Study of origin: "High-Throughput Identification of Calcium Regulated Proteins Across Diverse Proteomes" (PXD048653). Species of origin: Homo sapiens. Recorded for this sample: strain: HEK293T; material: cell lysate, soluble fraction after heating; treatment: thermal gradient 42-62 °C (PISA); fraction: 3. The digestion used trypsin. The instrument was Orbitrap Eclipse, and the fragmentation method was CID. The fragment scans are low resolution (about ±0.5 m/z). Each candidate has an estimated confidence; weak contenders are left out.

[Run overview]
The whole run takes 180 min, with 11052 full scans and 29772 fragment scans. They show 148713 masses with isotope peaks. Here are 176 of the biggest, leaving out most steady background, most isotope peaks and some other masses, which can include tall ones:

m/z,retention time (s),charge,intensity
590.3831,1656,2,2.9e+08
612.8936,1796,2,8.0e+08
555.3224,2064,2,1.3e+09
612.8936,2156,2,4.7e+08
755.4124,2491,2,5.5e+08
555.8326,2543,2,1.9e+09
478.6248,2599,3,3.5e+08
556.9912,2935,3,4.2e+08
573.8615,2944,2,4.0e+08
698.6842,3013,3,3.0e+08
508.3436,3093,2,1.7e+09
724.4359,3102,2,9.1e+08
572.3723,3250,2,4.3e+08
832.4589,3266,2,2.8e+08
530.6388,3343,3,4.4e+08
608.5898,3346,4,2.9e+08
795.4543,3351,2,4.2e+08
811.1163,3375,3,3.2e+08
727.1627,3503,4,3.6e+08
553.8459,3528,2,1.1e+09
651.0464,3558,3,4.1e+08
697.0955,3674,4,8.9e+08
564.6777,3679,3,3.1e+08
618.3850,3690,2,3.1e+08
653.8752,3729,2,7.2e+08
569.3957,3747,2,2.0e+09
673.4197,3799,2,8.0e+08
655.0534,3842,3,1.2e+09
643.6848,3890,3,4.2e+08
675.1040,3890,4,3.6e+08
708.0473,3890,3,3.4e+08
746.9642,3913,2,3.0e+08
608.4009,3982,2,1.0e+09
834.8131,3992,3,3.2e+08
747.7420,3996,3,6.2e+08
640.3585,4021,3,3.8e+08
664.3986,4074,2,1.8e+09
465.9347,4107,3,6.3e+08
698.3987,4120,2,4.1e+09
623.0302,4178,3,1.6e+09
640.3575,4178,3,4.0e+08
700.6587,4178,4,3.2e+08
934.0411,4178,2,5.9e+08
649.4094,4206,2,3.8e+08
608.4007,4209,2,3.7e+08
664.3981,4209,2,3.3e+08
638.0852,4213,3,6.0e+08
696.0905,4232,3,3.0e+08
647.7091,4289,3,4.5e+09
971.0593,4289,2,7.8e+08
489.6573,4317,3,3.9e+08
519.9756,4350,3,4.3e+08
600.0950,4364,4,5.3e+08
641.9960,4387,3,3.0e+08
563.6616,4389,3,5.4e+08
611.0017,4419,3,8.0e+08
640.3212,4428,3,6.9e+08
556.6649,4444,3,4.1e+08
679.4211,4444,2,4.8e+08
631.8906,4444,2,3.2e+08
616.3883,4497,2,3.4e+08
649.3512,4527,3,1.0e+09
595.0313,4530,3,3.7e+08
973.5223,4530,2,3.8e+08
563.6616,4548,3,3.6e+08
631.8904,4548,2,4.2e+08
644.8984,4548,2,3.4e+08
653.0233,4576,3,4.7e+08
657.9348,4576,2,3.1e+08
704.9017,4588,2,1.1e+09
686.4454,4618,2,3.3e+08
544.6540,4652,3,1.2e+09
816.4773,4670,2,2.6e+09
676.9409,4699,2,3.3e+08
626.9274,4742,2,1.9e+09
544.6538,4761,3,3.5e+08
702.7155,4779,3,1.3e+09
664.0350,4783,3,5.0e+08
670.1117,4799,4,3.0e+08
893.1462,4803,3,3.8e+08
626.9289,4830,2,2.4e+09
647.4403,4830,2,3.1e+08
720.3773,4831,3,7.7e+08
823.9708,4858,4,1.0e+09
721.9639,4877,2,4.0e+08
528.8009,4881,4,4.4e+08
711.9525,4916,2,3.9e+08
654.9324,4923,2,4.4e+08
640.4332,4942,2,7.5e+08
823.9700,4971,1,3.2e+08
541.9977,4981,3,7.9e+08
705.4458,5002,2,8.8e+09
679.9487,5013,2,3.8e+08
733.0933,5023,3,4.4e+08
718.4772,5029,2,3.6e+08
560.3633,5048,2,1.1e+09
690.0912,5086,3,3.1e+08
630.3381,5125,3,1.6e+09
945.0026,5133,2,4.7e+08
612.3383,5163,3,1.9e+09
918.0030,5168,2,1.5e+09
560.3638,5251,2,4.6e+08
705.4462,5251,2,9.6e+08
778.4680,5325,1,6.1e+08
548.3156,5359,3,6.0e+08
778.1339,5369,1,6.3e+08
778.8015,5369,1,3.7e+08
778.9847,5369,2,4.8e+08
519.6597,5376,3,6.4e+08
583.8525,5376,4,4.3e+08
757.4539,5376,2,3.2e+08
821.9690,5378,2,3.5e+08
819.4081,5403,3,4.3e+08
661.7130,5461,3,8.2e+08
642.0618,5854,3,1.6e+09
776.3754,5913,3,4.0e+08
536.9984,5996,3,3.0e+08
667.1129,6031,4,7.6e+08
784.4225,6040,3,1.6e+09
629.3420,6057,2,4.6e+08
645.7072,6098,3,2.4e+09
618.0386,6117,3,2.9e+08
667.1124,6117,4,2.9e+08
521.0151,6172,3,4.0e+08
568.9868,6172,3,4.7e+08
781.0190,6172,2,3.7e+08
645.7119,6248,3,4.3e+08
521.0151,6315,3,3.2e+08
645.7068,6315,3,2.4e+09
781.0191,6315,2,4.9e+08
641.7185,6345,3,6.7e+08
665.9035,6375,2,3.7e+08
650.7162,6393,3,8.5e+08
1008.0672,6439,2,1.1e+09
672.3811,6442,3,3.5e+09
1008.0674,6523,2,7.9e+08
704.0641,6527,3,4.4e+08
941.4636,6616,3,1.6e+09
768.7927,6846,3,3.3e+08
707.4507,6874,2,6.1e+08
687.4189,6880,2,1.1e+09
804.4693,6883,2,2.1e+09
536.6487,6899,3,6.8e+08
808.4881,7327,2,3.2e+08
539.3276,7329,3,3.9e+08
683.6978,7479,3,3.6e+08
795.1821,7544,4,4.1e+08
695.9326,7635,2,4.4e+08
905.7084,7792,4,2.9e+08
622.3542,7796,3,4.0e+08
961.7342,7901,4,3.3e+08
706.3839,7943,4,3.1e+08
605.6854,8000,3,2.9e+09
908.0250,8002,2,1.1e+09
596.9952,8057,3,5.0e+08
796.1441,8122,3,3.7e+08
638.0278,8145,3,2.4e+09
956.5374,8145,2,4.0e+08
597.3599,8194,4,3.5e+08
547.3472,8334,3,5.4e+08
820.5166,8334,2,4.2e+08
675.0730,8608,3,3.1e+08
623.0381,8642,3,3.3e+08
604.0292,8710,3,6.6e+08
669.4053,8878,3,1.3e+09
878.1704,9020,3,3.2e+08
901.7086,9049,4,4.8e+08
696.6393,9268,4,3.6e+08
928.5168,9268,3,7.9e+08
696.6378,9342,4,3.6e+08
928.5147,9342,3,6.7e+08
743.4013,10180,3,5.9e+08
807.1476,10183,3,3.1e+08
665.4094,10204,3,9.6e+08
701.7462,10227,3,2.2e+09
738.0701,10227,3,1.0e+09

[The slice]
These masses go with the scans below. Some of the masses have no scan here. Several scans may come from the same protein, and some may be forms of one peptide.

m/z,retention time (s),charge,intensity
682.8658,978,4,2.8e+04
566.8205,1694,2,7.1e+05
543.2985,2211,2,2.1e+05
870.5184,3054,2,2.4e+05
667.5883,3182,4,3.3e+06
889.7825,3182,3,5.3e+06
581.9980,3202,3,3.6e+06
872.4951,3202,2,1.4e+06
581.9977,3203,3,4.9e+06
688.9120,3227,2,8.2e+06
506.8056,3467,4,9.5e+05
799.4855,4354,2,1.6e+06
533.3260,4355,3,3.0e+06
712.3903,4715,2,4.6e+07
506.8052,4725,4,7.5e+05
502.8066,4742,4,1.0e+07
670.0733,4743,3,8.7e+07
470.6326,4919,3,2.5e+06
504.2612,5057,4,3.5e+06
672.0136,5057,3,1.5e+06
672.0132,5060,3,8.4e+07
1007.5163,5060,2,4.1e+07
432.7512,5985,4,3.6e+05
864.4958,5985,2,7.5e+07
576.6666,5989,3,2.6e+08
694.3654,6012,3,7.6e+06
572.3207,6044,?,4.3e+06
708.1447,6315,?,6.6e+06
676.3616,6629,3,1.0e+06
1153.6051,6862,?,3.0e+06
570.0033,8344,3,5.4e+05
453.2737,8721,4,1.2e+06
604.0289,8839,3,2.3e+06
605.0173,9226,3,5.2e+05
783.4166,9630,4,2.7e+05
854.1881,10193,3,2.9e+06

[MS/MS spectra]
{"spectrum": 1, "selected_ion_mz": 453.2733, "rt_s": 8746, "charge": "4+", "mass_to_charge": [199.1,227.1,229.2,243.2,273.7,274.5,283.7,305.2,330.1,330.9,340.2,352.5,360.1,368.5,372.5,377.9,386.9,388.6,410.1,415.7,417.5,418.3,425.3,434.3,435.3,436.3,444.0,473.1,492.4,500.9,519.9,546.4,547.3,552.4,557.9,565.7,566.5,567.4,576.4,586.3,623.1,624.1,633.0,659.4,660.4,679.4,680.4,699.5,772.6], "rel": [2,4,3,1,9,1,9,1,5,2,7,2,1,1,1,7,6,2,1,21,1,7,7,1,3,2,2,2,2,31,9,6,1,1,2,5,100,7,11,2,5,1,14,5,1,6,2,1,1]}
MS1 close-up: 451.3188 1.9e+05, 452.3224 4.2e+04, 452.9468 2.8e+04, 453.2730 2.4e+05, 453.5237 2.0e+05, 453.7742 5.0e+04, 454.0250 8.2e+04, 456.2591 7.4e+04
Best hit: (tmtpro)-IQLINNMLDK(tmtpro) (0.99)
Labelled peaks: b2(2+) 273.7; y2(2+) 283.7; y3(2+) 340.2; b1 418.3; b6(2+) 500.9; y6(2+) 519.9; b2 546.4; b2 M+1 547.3; b7(2+) or y2 566.5; y7(2+) 576.4; b8(2+) 623.1; y8(2+) 633.0; b3 659.4; b3 M+1 660.4; y3 679.4; y3 M+1 680.4

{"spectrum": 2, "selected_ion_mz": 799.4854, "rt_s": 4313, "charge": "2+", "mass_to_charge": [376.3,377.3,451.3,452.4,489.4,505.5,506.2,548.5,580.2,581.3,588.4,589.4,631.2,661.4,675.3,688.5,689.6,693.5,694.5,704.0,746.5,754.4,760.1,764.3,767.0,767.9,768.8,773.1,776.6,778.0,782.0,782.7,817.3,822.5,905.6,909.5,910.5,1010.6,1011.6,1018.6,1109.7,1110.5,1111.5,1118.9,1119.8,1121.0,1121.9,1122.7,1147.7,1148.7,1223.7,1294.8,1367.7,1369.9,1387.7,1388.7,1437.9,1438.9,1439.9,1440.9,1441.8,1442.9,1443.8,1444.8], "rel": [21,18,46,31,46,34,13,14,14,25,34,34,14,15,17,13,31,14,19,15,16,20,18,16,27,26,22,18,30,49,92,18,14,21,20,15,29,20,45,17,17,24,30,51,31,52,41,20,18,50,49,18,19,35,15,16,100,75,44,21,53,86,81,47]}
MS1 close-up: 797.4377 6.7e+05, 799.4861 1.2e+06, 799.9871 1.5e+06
Best hit: (tmtpro)-ALVTSELEK(tmtpro) (0.99)
Labelled peaks: b1 376.3; y1 451.3; b2 489.4; y2 580.2; b3 588.4; b4 689.6; y3 693.5; b5 776.6; y4 822.5; b6 905.6; y5 909.5; y6 1010.6; b7 1018.6; y7 1109.7; b8 1147.7

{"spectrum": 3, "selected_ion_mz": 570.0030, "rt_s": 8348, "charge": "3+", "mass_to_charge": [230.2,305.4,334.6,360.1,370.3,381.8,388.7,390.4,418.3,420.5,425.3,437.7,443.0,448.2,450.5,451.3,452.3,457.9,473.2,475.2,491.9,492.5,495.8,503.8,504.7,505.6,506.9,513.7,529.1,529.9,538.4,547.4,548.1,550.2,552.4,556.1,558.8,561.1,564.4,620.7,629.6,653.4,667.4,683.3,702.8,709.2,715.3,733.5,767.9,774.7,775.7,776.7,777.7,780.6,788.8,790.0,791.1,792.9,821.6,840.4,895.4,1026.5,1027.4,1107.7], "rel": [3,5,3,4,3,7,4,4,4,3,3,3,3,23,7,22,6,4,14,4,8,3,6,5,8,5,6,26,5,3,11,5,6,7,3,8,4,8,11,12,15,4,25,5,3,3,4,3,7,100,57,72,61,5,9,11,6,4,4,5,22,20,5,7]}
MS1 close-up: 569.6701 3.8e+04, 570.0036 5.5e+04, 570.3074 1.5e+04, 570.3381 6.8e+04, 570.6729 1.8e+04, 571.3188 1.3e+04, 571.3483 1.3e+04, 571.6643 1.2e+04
Best hit: no peptide assigned

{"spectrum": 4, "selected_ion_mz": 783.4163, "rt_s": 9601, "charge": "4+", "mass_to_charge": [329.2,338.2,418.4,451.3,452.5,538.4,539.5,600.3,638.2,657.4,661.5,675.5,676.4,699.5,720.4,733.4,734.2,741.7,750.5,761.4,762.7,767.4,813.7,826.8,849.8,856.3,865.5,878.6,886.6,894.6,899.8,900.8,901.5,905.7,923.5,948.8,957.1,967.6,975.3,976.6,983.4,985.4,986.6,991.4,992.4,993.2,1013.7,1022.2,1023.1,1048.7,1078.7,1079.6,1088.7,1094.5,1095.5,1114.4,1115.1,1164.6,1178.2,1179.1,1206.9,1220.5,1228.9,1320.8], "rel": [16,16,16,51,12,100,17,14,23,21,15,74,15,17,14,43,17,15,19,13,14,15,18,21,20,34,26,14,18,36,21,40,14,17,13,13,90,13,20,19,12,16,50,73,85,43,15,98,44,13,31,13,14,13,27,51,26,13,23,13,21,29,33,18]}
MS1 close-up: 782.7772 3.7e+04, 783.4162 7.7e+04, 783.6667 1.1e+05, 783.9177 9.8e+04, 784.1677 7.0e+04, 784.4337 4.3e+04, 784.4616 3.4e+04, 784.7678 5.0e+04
Best hit: (tmtpro)-ITSNAMINAC(cam)RDFLMLAQTHSK(tmtpro) (0.99)
Labelled peaks: y3(2+) 338.2; b1 418.4; y1 451.3; y2 538.4; y2 M+1 539.5; y3-H2O 657.4; y14(3+) 661.5; y3 675.5; y3 M+1 676.4; y15(3+) 699.5; b4 720.4; b12(2+) 826.8; y5-H2O 886.6; y14(2+) 991.4; b15(2+) 1022.2; y15(2+) 1048.7; b16(2+) 1078.7; y7 1088.7; b17(2+) 1114.4; b18(2+) 1178.2; b9 1220.5; b19(2+) 1228.9

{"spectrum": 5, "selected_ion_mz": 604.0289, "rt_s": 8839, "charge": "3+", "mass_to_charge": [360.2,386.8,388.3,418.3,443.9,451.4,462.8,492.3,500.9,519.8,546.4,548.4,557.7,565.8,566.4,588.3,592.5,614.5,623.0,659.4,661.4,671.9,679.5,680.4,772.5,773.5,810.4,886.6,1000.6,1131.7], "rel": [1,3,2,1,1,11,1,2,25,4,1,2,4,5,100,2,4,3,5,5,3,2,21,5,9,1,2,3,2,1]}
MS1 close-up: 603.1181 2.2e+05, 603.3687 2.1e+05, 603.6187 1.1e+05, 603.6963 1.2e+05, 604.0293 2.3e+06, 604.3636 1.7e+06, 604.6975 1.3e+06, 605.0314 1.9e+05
The same neutral mass as scan 1, at another charge, but 2 min later. Shared peaks include scan 1's b1, b3, b6(2+), b8(2+), y3 and y6(2+).
Best hit: (tmtpro)-IQLINNMLDK(tmtpro) (0.99)
Labelled peaks: b4(2+) 386.8; b1 418.3; y1 451.4; b6(2+) 500.9; y6(2+) 519.8; y2-H2O 548.4; y2 or b7(2+) 566.4; b8(2+) 623.0; b3 659.4; y3-H2O 661.4; y3 679.5; b4 772.5; b4 M+1 773.5; y4 810.4; b5 886.6; b6 1000.6; b7 1131.7

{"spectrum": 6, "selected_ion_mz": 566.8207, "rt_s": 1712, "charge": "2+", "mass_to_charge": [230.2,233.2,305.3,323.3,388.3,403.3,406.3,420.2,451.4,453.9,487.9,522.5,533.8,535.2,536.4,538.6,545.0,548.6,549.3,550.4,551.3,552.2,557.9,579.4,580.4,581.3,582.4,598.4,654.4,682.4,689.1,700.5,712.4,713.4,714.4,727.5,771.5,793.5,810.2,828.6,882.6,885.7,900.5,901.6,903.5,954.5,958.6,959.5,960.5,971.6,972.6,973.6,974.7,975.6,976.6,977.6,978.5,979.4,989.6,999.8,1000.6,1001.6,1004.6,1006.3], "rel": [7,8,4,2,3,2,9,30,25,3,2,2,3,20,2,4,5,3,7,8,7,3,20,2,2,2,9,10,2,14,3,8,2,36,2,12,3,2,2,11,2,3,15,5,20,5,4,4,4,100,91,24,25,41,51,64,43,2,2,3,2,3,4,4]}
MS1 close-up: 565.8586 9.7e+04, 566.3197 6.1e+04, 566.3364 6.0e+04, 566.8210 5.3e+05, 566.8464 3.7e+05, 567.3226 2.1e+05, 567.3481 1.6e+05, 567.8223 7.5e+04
Best hit: not identified

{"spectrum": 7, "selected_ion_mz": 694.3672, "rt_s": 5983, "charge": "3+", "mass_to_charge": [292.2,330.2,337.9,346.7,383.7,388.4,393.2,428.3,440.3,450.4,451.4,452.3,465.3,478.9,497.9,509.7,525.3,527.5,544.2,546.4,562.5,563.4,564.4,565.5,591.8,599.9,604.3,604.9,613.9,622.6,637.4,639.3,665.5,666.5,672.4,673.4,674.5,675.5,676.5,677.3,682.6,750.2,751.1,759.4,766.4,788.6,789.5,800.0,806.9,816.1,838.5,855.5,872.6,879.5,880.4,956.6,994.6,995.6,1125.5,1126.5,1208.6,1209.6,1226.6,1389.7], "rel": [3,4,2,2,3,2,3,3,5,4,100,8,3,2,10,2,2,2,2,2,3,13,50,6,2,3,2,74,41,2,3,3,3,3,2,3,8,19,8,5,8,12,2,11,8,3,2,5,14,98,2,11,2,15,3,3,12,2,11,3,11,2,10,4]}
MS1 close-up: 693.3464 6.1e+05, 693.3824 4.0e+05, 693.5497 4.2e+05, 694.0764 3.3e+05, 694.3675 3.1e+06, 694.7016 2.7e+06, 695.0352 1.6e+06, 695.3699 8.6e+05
Best hit: (tmtpro)-SNMEIDMTYQLK(tmtpro) (0.99)
Labelled peaks: y4(2+) 428.3; y1 451.4; y1 M+1 452.3; y5(2+) 478.9; b6(2+) 497.9; y6(2+) 544.2; y2-H2O 546.4; b7(2+) 563.4; y2 564.4; y2 M+1 565.5; b8-H2O(2+) 604.9; b8(2+) 613.9; b3 637.4; y3-H2O 674.5; y3-NH3 675.5; y3-NH3 M+1 676.5; b10-H2O(2+) 750.2; b10(2+) 759.4; b4 766.4; y10(2+) 788.6; b11-H2O(2+) 806.9; b11(2+) 816.1; y4-NH3 838.5; y4 855.5; b5 879.5; b5 M+1 880.4; y5 956.6; b6 994.6; b6 M+1 995.6; b7 1125.5; b7 M+1 1126.5; b8-H2O 1208.6; b8 1226.6; b9 1389.7

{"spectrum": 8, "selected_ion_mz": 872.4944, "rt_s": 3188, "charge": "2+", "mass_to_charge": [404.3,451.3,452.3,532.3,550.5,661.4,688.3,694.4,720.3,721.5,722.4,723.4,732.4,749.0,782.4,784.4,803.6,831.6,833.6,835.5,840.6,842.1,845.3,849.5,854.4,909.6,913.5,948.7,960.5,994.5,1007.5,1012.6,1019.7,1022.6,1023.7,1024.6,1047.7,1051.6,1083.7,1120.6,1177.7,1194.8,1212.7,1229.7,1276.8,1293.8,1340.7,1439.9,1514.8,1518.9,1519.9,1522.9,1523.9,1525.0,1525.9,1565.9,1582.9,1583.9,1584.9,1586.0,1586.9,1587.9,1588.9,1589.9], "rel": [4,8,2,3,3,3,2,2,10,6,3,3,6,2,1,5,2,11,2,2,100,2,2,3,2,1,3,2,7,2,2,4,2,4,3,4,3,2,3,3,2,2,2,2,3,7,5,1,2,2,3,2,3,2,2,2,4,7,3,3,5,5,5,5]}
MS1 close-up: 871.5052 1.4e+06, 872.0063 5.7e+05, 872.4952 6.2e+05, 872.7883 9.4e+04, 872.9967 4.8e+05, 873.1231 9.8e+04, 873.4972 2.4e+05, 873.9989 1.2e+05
Best hit: (tmtpro)-VQEAVESM(ox)VK(tmtpro) (0.99)
Labelled peaks: b1 404.3; y1 451.3; y1 M+1 452.3; b2 532.3; y2 550.5; b3 661.4; b4 732.4; y4 784.4; b5 831.6; y5 913.5; b6 960.5; y6-H2O 994.5; y6 1012.6; a7 1019.7; b7 1047.7; y7 1083.7; b8-NH3 1177.7; b9-NH3 1276.8; b9 1293.8; y9 1340.7

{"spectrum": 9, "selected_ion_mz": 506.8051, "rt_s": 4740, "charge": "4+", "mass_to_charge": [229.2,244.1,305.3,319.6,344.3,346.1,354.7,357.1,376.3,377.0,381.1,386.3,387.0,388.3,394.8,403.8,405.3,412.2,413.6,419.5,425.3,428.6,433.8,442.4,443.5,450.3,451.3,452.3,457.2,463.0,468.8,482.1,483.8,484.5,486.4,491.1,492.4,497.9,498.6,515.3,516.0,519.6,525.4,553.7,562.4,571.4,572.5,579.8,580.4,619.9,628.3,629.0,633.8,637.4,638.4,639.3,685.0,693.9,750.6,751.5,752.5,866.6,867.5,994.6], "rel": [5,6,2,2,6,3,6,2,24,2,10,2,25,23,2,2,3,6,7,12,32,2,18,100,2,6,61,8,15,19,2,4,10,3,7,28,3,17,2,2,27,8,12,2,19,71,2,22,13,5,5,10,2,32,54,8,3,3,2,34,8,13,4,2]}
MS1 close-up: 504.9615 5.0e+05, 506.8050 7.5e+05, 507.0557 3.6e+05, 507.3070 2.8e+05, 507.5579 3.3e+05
Best hit: (tmtpro)-SVFLDQM(ox)K(tmtpro)K(tmtpro) (0.99)
Labelled peaks: b4(2+) 376.3; y4(3+) 387.0; b5(2+) 433.8; y2(2+) 442.4; y1 451.3; y1 M+1 452.3; y6(3+) 463.0; b6(2+) 497.9; y3(2+) 516.0; b7-H2O(2+) 562.4; b7(2+) 571.4; y4(2+) 579.8; y5(2+) 637.4; b3 638.4; b3 M+1 639.3; y6(2+) 693.9; b4 751.5; b4 M+1 752.5; y2-NH3 or b5 866.6; b6 994.6

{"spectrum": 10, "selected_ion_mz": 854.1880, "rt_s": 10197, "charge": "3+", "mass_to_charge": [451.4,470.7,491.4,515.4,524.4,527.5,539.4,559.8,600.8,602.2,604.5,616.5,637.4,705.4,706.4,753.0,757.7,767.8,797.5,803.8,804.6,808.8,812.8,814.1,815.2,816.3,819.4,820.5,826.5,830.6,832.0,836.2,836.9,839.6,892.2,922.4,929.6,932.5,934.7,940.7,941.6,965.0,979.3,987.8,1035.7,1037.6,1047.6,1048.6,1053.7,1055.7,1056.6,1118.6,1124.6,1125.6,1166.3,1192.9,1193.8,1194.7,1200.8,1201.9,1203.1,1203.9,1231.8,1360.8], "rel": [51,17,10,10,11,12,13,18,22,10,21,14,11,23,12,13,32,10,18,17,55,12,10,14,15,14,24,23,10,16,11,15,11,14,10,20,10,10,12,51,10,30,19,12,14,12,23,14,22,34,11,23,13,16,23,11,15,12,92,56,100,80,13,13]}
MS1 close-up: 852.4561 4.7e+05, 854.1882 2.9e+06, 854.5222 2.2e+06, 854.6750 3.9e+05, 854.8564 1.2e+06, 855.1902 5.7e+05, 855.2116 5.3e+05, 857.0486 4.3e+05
Best hit: (tmtpro)-SVLTGGLDALEFIGK(tmtpro)K(tmtpro) (0.99)
Labelled peaks: y1 451.4; b2 491.4; b8(2+) 524.4; y4(2+) 527.5; b9(2+) 559.8; b3 604.5; b10(2+) 616.5; b4 705.4; b4 M+1 706.4; y8(2+) 757.7; y9(2+) 815.2; b6 819.4; b14-H2O(2+) 830.6; b14(2+) 839.6; b7 932.5; y3 940.7; y3 M+1 941.6; y13(2+) 979.3; y14(2+) or y4-H2O 1035.7; b8 1047.6; b8 M+1 1048.6; y4 1053.7; b15(2+) 1055.7; b9 1118.6; y5 1200.8; y5 M+1 1201.9; b10 1231.8; b11 1360.8

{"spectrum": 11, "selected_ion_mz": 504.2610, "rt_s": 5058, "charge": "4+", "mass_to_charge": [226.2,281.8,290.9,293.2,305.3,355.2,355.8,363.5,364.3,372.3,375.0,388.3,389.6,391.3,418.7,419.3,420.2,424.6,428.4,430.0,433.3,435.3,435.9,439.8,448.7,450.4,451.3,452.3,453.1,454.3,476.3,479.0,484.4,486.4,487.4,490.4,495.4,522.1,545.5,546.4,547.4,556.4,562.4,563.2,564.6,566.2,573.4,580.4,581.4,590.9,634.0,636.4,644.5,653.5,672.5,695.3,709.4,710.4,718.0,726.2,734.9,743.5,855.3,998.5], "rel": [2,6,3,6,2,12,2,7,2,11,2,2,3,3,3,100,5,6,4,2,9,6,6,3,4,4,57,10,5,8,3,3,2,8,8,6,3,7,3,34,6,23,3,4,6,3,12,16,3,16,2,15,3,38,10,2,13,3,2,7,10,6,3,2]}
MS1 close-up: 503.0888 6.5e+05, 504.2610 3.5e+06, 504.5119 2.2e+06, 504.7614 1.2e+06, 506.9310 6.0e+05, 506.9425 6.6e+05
Best hit: (tmtpro)-GALYC(cam)ELC(cam)YEK(tmtpro) (0.99)
Labelled peaks: b4(2+) 355.2; y3(2+) 372.3; b2 433.3; b5(2+) 435.3; y1 451.3; y1 M+1 452.3; b3 546.4; b7(2+) 556.4; y2-H2O 562.4; y6(2+) 573.4; y2 580.4; y2 M+1 581.4; b8(2+) 636.4; y7(2+) 653.5; b4 709.4; b4 M+1 710.4; y8(2+) 734.9; y3 743.5; b6 998.5

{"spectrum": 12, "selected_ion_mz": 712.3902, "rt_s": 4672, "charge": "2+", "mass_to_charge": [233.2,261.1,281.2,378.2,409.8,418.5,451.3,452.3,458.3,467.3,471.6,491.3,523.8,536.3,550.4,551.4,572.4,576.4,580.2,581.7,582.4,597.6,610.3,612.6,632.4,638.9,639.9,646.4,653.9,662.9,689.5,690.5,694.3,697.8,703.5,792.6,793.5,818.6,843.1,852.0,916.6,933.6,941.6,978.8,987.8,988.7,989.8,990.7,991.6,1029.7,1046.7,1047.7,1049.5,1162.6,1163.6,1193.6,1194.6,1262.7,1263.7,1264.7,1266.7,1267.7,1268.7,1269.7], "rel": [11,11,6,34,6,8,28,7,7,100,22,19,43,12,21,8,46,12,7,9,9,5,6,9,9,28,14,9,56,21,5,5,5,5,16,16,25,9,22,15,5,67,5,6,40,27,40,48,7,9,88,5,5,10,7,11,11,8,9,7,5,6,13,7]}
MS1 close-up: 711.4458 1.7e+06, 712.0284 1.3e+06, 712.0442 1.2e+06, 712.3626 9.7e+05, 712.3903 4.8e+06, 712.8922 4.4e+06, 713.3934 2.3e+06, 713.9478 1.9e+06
Best hit: (tmtpro)-RDIEDIPYV (0.99)
Labelled peaks: y2 281.2; y3 378.2; b4(2+) 409.8; b5(2+) 467.3; y4 491.3; b6(2+) 523.8; b7(2+) 572.4; b2 576.4; b8(2+) 653.9; b3 689.5; precursor-H2O(2+) 703.5; b4 818.6; b5-NH3 916.6; b5 933.6; b6-NH3 1029.7; b6 1046.7; b6 M+1 1047.7

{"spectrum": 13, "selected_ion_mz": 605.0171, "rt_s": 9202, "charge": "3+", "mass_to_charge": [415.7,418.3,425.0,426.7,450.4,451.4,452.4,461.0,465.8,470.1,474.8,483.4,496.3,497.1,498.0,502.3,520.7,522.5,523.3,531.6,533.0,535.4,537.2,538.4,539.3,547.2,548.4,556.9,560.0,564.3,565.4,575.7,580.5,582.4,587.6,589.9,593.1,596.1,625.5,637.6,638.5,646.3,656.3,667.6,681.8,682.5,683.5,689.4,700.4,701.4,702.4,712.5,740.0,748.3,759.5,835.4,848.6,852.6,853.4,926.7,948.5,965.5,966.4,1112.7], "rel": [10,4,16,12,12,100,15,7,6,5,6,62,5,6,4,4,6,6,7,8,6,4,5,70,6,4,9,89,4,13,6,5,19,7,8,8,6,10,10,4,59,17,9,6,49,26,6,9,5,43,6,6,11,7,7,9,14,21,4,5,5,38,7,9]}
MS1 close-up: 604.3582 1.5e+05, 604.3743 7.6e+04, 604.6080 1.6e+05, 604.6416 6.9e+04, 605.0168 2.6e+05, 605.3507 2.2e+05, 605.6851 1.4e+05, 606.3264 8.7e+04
Best hit: (tmtpro)-GVIDYIFYSK(tmtpro) (0.99)
Labelled peaks: y4(2+) 425.0; b5(2+) 426.7; y1 451.4; y1 M+1 452.4; b6(2+) 483.4; y2 538.4; y2 M+1 539.3; b7(2+) 556.9; b8(2+) 638.5; b9(2+) 681.8; b4 689.4; y3 701.4; y3 M+1 702.4; y4 848.6; b5 852.6; b6 965.5; b6 M+1 966.4; b7 1112.7

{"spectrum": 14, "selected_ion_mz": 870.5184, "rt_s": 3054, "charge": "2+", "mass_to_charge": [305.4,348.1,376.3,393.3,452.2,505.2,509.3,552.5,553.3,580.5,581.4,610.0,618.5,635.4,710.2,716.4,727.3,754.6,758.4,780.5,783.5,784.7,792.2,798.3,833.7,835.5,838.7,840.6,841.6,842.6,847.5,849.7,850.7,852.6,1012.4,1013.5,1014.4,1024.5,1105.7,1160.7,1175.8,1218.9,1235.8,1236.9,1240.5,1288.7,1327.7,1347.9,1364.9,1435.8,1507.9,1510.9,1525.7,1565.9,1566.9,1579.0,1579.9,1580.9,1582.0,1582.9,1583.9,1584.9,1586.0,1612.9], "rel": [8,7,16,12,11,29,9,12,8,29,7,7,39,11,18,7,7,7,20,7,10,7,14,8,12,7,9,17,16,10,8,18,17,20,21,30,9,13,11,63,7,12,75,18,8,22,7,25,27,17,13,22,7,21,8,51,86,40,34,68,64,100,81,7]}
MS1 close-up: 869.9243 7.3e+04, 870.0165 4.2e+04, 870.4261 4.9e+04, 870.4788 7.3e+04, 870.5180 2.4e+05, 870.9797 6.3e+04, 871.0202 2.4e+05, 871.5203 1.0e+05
Best hit: (tmtpro)-AEPAK(tmtpro)IEAFR (0.99)
Labelled peaks: y2-NH3 305.4; a1 348.1; b1 376.3; y3 393.3; b2 505.2; y8(2+) 618.5; y5 635.4; b8(2+) 710.2; b9(2+) 783.5; b5 1105.7; b6 1218.9; y8 1235.8; y8 M+1 1236.9; b7 1347.9; y9 1364.9; b9 1565.9; b9 M+1 1566.9

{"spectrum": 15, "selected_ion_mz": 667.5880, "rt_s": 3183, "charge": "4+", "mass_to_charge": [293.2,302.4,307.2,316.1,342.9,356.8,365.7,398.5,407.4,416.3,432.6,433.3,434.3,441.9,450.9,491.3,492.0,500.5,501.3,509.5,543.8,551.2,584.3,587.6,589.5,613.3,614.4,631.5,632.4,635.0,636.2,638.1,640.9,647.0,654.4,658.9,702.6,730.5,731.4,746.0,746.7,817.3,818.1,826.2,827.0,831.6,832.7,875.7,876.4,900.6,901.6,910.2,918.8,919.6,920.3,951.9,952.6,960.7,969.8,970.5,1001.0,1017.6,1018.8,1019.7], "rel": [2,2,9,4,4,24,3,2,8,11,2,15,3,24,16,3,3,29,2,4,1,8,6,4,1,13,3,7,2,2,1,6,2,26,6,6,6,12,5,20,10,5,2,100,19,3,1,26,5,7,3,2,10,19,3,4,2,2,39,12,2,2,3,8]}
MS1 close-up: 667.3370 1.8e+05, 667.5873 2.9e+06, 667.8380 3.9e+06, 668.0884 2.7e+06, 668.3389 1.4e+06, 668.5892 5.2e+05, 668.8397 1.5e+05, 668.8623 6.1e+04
Best hit: (tmtpro)-QPTVTSVC(cam)SETSQELAEGQRR (0.99)
Labelled peaks: b5(2+) 416.3; b1 433.3; b1 M+1 434.3; y14(3+) 551.2; y10(2+) 587.6; b3-H2O or y16(3+) 613.3; b3 631.5; b3 M+1 632.4; y11(2+) 638.1; y17(3+) 647.0; b4 730.5; b4 M+1 731.4; y13(2+) or y20(3+) 746.0; y14(2+) 826.2; b5 831.6; b5 M+1 832.7; y15(2+) 875.7; b6-H2O 900.6; y16(2+) or b6 918.8; y17(2+) 969.8; b7 1017.6

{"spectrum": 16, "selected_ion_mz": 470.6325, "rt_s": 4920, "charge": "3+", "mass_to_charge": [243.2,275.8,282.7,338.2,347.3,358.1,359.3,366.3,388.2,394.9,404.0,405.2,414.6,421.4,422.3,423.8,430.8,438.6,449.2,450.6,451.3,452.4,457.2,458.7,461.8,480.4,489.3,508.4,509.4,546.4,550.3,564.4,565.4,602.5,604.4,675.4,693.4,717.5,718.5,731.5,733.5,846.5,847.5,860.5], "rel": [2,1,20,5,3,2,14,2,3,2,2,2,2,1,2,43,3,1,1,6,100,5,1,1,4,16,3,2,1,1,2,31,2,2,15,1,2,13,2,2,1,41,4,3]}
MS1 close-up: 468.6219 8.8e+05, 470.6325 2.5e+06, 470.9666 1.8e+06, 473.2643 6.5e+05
Best hit: (tmtpro)-AIDLEIK(tmtpro) (0.85) / (tmtpro)-PTTLELK(tmtpro) (0.15)
Labelled peaks (first sequence): y2(2+) 282.7; y3(2+) 347.3; b4(2+) 359.3; y4-H2O(2+) 394.9; y4(2+) 404.0; b5(2+) 423.8; y1 451.3; b6(2+) 480.4; b2 489.3; y2 564.4; y2 M+1 565.4; b3 604.4; y3 693.4; b4 717.5; b4 M+1 718.5; b5 846.5; b5 M+1 847.5

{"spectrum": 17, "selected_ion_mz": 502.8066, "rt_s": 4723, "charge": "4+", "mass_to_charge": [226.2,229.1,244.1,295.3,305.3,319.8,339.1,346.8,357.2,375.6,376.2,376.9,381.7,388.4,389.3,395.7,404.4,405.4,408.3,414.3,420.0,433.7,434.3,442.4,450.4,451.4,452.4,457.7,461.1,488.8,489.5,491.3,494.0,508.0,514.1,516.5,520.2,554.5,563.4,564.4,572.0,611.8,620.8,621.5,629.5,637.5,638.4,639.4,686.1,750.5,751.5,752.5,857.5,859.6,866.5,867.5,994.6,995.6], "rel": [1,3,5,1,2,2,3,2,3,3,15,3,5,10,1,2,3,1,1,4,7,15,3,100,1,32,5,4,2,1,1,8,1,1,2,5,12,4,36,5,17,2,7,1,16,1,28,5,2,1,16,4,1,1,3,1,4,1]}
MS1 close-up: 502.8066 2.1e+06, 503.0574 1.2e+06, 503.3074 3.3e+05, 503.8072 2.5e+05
Against scan 9, this peptide measures about 15.99 Da lighter. Shared peaks include that scan's b3, b4, b4(2+), b5(2+), b6, y1 and y2(2+). Moved by the same mass, divided by the ion's charge: that scan's b7(2+) to 563.4, y4(2+) to 572.0, y5(2+) to 629.5.
Best hit: (tmtpro)-SVFLDQMK(tmtpro)K(tmtpro) (0.99)
Labelled peaks: b4(2+) 376.2; b5(2+) 433.7; y2(2+) 442.4; y1 451.4; y1 M+1 452.4; b2 491.3; b7-H2O(2+) 554.5; b7(2+) 563.4; y4(2+) 572.0; y5(2+) 629.5; b3 638.4; b3 M+1 639.4; b4 751.5; b4 M+1 752.5; b5 866.5; b5 M+1 867.5; b6 994.6; b6 M+1 995.6

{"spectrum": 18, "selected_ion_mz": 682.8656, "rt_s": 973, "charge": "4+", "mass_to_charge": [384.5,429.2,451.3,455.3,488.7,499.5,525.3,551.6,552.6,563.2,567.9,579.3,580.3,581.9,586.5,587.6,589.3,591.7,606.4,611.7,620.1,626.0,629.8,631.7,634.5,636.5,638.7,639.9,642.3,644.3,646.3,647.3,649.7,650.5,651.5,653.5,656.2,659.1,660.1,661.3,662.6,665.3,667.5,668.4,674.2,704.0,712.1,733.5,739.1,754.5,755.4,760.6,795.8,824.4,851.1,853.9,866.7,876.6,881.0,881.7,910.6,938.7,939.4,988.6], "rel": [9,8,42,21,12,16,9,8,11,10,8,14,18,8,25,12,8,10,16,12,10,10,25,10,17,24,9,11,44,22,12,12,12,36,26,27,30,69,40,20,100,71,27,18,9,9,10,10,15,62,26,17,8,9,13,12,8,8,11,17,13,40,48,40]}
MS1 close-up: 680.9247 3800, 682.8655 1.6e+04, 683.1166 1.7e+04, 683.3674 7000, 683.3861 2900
Best hit: (tmtpro)-K(tmtpro)EPGGGGGGGGGGGGGGGGVSSEK(tmtpro) (0.99)
Labelled peaks: y1 451.3; b6(2+) 567.9; y2 580.3; b9(2+) 653.5; y3 667.5; b12(2+) 739.1; y4 754.5; y4 M+1 755.4; b14(2+) 795.8; b15(2+) 824.4; b2 866.7; b17(2+) 881.7; y6 910.6; b19(2+) 938.7

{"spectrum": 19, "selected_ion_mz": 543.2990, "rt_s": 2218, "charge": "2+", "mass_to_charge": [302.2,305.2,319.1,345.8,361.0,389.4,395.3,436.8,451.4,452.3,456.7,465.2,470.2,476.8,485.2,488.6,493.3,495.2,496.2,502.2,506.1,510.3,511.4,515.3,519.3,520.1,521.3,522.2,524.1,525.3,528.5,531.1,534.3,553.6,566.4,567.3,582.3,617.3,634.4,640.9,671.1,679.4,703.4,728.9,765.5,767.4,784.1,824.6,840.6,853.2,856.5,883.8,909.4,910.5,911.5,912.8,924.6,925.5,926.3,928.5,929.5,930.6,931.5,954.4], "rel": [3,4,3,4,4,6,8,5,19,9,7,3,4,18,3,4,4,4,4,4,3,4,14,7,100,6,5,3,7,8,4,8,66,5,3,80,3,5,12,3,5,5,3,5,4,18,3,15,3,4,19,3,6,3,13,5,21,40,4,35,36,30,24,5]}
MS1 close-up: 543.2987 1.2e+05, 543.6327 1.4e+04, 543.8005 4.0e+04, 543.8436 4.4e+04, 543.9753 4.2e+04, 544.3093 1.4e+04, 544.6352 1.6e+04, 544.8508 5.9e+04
Best hit: (tmtpro)-FDLSGSR (0.95)
Labelled peaks: y3-NH3 302.2; b1 452.3; y5-NH3 502.2; y5 519.3; precursor-H2O(2+) 534.3; b2 567.3; y6-NH3 617.3; y6 634.4; b4 767.4; b5 824.6; b6 911.5

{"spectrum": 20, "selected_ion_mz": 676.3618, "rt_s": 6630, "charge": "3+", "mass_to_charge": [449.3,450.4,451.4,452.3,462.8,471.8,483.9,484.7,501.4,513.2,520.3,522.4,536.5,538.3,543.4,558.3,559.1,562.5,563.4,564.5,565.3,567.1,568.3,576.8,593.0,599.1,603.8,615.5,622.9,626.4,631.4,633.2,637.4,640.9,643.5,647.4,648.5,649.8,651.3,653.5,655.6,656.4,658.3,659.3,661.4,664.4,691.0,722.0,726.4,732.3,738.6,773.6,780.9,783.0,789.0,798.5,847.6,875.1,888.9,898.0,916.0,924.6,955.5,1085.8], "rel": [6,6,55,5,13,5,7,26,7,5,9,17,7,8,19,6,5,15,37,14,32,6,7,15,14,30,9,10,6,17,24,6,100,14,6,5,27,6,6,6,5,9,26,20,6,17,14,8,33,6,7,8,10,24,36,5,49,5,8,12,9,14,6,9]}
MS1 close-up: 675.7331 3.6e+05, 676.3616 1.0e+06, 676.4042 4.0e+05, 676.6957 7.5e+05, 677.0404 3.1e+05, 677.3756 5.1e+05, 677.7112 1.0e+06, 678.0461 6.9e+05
Best hit: (tmtpro)-DRPSAAHIVEALETDV (0.99)
Labelled peaks: b7(2+) 520.3; y10(2+) 563.4; b13(3+) 565.3; b8(2+) 576.8; y11(2+) 599.1; b9(2+) 626.4; b15(3+) 637.4; y6 647.4; b3-NH3 656.4; b10(2+) 691.0; y14(2+) or b11(2+) 726.4; b12(2+) 783.0; b13(2+) 847.6; b14-H2O(2+) 888.9; b14(2+) 898.0; b15(2+) 955.5

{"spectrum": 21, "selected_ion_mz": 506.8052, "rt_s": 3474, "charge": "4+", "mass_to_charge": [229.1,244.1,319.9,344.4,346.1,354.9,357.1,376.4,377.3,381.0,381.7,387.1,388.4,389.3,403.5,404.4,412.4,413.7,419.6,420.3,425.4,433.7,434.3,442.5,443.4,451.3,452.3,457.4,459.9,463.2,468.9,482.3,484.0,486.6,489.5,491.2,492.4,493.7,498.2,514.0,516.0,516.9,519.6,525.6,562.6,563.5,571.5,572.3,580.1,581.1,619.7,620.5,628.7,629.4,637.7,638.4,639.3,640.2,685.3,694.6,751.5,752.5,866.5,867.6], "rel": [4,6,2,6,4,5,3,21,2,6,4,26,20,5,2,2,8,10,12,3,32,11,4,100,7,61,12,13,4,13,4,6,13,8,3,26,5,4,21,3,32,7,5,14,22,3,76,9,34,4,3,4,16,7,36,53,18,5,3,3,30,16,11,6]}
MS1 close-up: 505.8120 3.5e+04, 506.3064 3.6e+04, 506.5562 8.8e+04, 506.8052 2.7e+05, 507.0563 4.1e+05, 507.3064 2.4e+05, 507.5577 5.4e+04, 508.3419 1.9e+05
Same precursor as scan 9, but 21 min earlier. Recurring here: scan 9's b6(2+), b7(2+), y1, y2(2+), y3(2+), y4(2+), y4(3+) and y5(2+).
Best hit: (tmtpro)-SVFLDQM(ox)K(tmtpro)K(tmtpro) (0.99)
Labelled peaks: b4(2+) 376.4; y4(3+) 387.1; y5(3+) 425.4; b5(2+) 433.7; y2(2+) 442.5; y1 451.3; y1 M+1 452.3; y6(3+) or a2 463.2; b2 491.2; b2 M+1 492.4; b6(2+) 498.2; y3(2+) 516.0; b7(2+) 571.5; y4(2+) 580.1; y5(2+) 637.7; b3 638.4; b3 M+1 639.3; b4 751.5; b4 M+1 752.5; b5 866.5; b5 M+1 867.6

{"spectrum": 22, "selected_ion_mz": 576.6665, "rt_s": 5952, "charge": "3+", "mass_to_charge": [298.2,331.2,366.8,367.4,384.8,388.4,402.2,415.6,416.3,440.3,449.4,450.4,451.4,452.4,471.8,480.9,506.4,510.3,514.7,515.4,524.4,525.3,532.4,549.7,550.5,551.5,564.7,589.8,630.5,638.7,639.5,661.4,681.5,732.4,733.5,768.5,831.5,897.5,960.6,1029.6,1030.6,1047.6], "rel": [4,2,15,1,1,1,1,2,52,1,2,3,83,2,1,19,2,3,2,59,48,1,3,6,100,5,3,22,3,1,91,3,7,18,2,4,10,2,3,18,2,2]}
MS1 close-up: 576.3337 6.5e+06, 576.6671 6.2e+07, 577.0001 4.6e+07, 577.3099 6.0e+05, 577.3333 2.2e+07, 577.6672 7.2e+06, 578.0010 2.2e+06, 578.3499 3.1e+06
Relative to scan 8, this peptide measures about 16.00 Da lighter. Shared peaks include scan 8's b3, b4, b5, b6, b7, y1 and y2. Shifted by that mass: that scan's y4 to 768.5, y5 to 897.5.
Best hit: (tmtpro)-VQEAVESMVK(tmtpro) (0.99)
Labelled peaks: b4(2+) 366.8; b5(2+) 416.3; y1 451.4; y1 M+1 452.4; b6(2+) 480.9; b7-H2O(2+) or b2-NH3 515.4; b7(2+) 524.4; y2 550.5; y2 M+1 551.5; b8(2+) or y8-H2O(2+) 589.8; b9-H2O(2+) 630.5; b9(2+) 639.5; b3 661.4; y3 681.5; b4 732.4; b4 M+1 733.5; y4 768.5; b5 831.5; y5 897.5; b6 960.6; b7-H2O 1029.6; b7 1047.6

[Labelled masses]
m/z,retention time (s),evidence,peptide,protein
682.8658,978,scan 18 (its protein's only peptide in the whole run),(tmtpro)-K(tmtpro)EPGGGGGGGGGGGGGGGGVSSEK(tmtpro),ZNF503 (rests on one peptide)
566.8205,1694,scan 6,unlabelled,-
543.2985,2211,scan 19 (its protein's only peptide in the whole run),(tmtpro)-FDLSGSR,KBTBD11 (rests on one peptide)
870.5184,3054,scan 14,(tmtpro)-AEPAK(tmtpro)IEAFR,PGK1
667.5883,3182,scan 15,(tmtpro)-QPTVTSVC(cam)SETSQELAEGQRR,PDLIM5
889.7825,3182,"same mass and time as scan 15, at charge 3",(tmtpro)-QPTVTSVC(cam)SETSQELAEGQRR,PDLIM5
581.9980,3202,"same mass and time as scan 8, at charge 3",(tmtpro)-VQEAVESM(ox)VK(tmtpro),FAM136A
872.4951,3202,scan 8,(tmtpro)-VQEAVESM(ox)VK(tmtpro),FAM136A
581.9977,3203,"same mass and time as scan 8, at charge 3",(tmtpro)-VQEAVESM(ox)VK(tmtpro),FAM136A
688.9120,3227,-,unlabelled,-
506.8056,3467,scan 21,(tmtpro)-SVFLDQM(ox)K(tmtpro)K(tmtpro),BZW2
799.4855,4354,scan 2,(tmtpro)-ALVTSELEK(tmtpro),FAM136A
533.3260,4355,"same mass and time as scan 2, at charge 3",(tmtpro)-ALVTSELEK(tmtpro),FAM136A
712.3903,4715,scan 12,(tmtpro)-RDIEDIPYV,TCEAL4
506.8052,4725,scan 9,(tmtpro)-SVFLDQM(ox)K(tmtpro)K(tmtpro),BZW2
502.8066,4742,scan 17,(tmtpro)-SVFLDQMK(tmtpro)K(tmtpro),BZW2
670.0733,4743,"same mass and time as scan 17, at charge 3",(tmtpro)-SVFLDQMK(tmtpro)K(tmtpro),BZW2
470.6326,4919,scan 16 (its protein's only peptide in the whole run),(tmtpro)-AIDLEIK(tmtpro),NEXN (rests on one peptide)
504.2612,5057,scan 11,(tmtpro)-GALYC(cam)ELC(cam)YEK(tmtpro),PDLIM5
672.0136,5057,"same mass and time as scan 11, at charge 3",(tmtpro)-GALYC(cam)ELC(cam)YEK(tmtpro),PDLIM5
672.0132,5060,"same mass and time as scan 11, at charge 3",(tmtpro)-GALYC(cam)ELC(cam)YEK(tmtpro),PDLIM5
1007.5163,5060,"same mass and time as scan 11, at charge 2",(tmtpro)-GALYC(cam)ELC(cam)YEK(tmtpro),PDLIM5
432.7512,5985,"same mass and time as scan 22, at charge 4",(tmtpro)-VQEAVESMVK(tmtpro),FAM136A
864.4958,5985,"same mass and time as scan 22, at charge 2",(tmtpro)-VQEAVESMVK(tmtpro),FAM136A
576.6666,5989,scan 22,(tmtpro)-VQEAVESMVK(tmtpro),FAM136A
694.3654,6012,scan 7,(tmtpro)-SNMEIDMTYQLK(tmtpro),ROCK2
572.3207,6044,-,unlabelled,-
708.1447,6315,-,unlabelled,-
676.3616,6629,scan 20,(tmtpro)-DRPSAAHIVEALETDV,PBK
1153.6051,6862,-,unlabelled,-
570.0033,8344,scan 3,unlabelled,-
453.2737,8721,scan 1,(tmtpro)-IQLINNMLDK(tmtpro),PGK1
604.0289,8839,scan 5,(tmtpro)-IQLINNMLDK(tmtpro),PGK1
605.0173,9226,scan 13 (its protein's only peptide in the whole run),(tmtpro)-GVIDYIFYSK(tmtpro),CNOT6L (rests on one peptide)
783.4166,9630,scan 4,(tmtpro)-ITSNAMINAC(cam)RDFLMLAQTHSK(tmtpro),OSBP
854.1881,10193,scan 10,(tmtpro)-SVLTGGLDALEFIGK(tmtpro)K(tmtpro),FAM114A1

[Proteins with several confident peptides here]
- Scans 1, 5 and 14: 2 peptides of Phosphoglycerate kinase 1 (PGK1, P00558). These scans cover residues 142-151 and 221-230 of its 417 residues.
- Scans 2, 8 and 22: 2 peptides of Protein FAM136A (FAM136A, Q96C01). These scans cover residues 9-18 and 66-74 of its 138 residues.
- Scans 11 and 15: 2 peptides of PDZ and LIM domain protein 5 (PDLIM5, Q96HC4). These scans cover residues 206-226 and 463-473 of its 596 residues.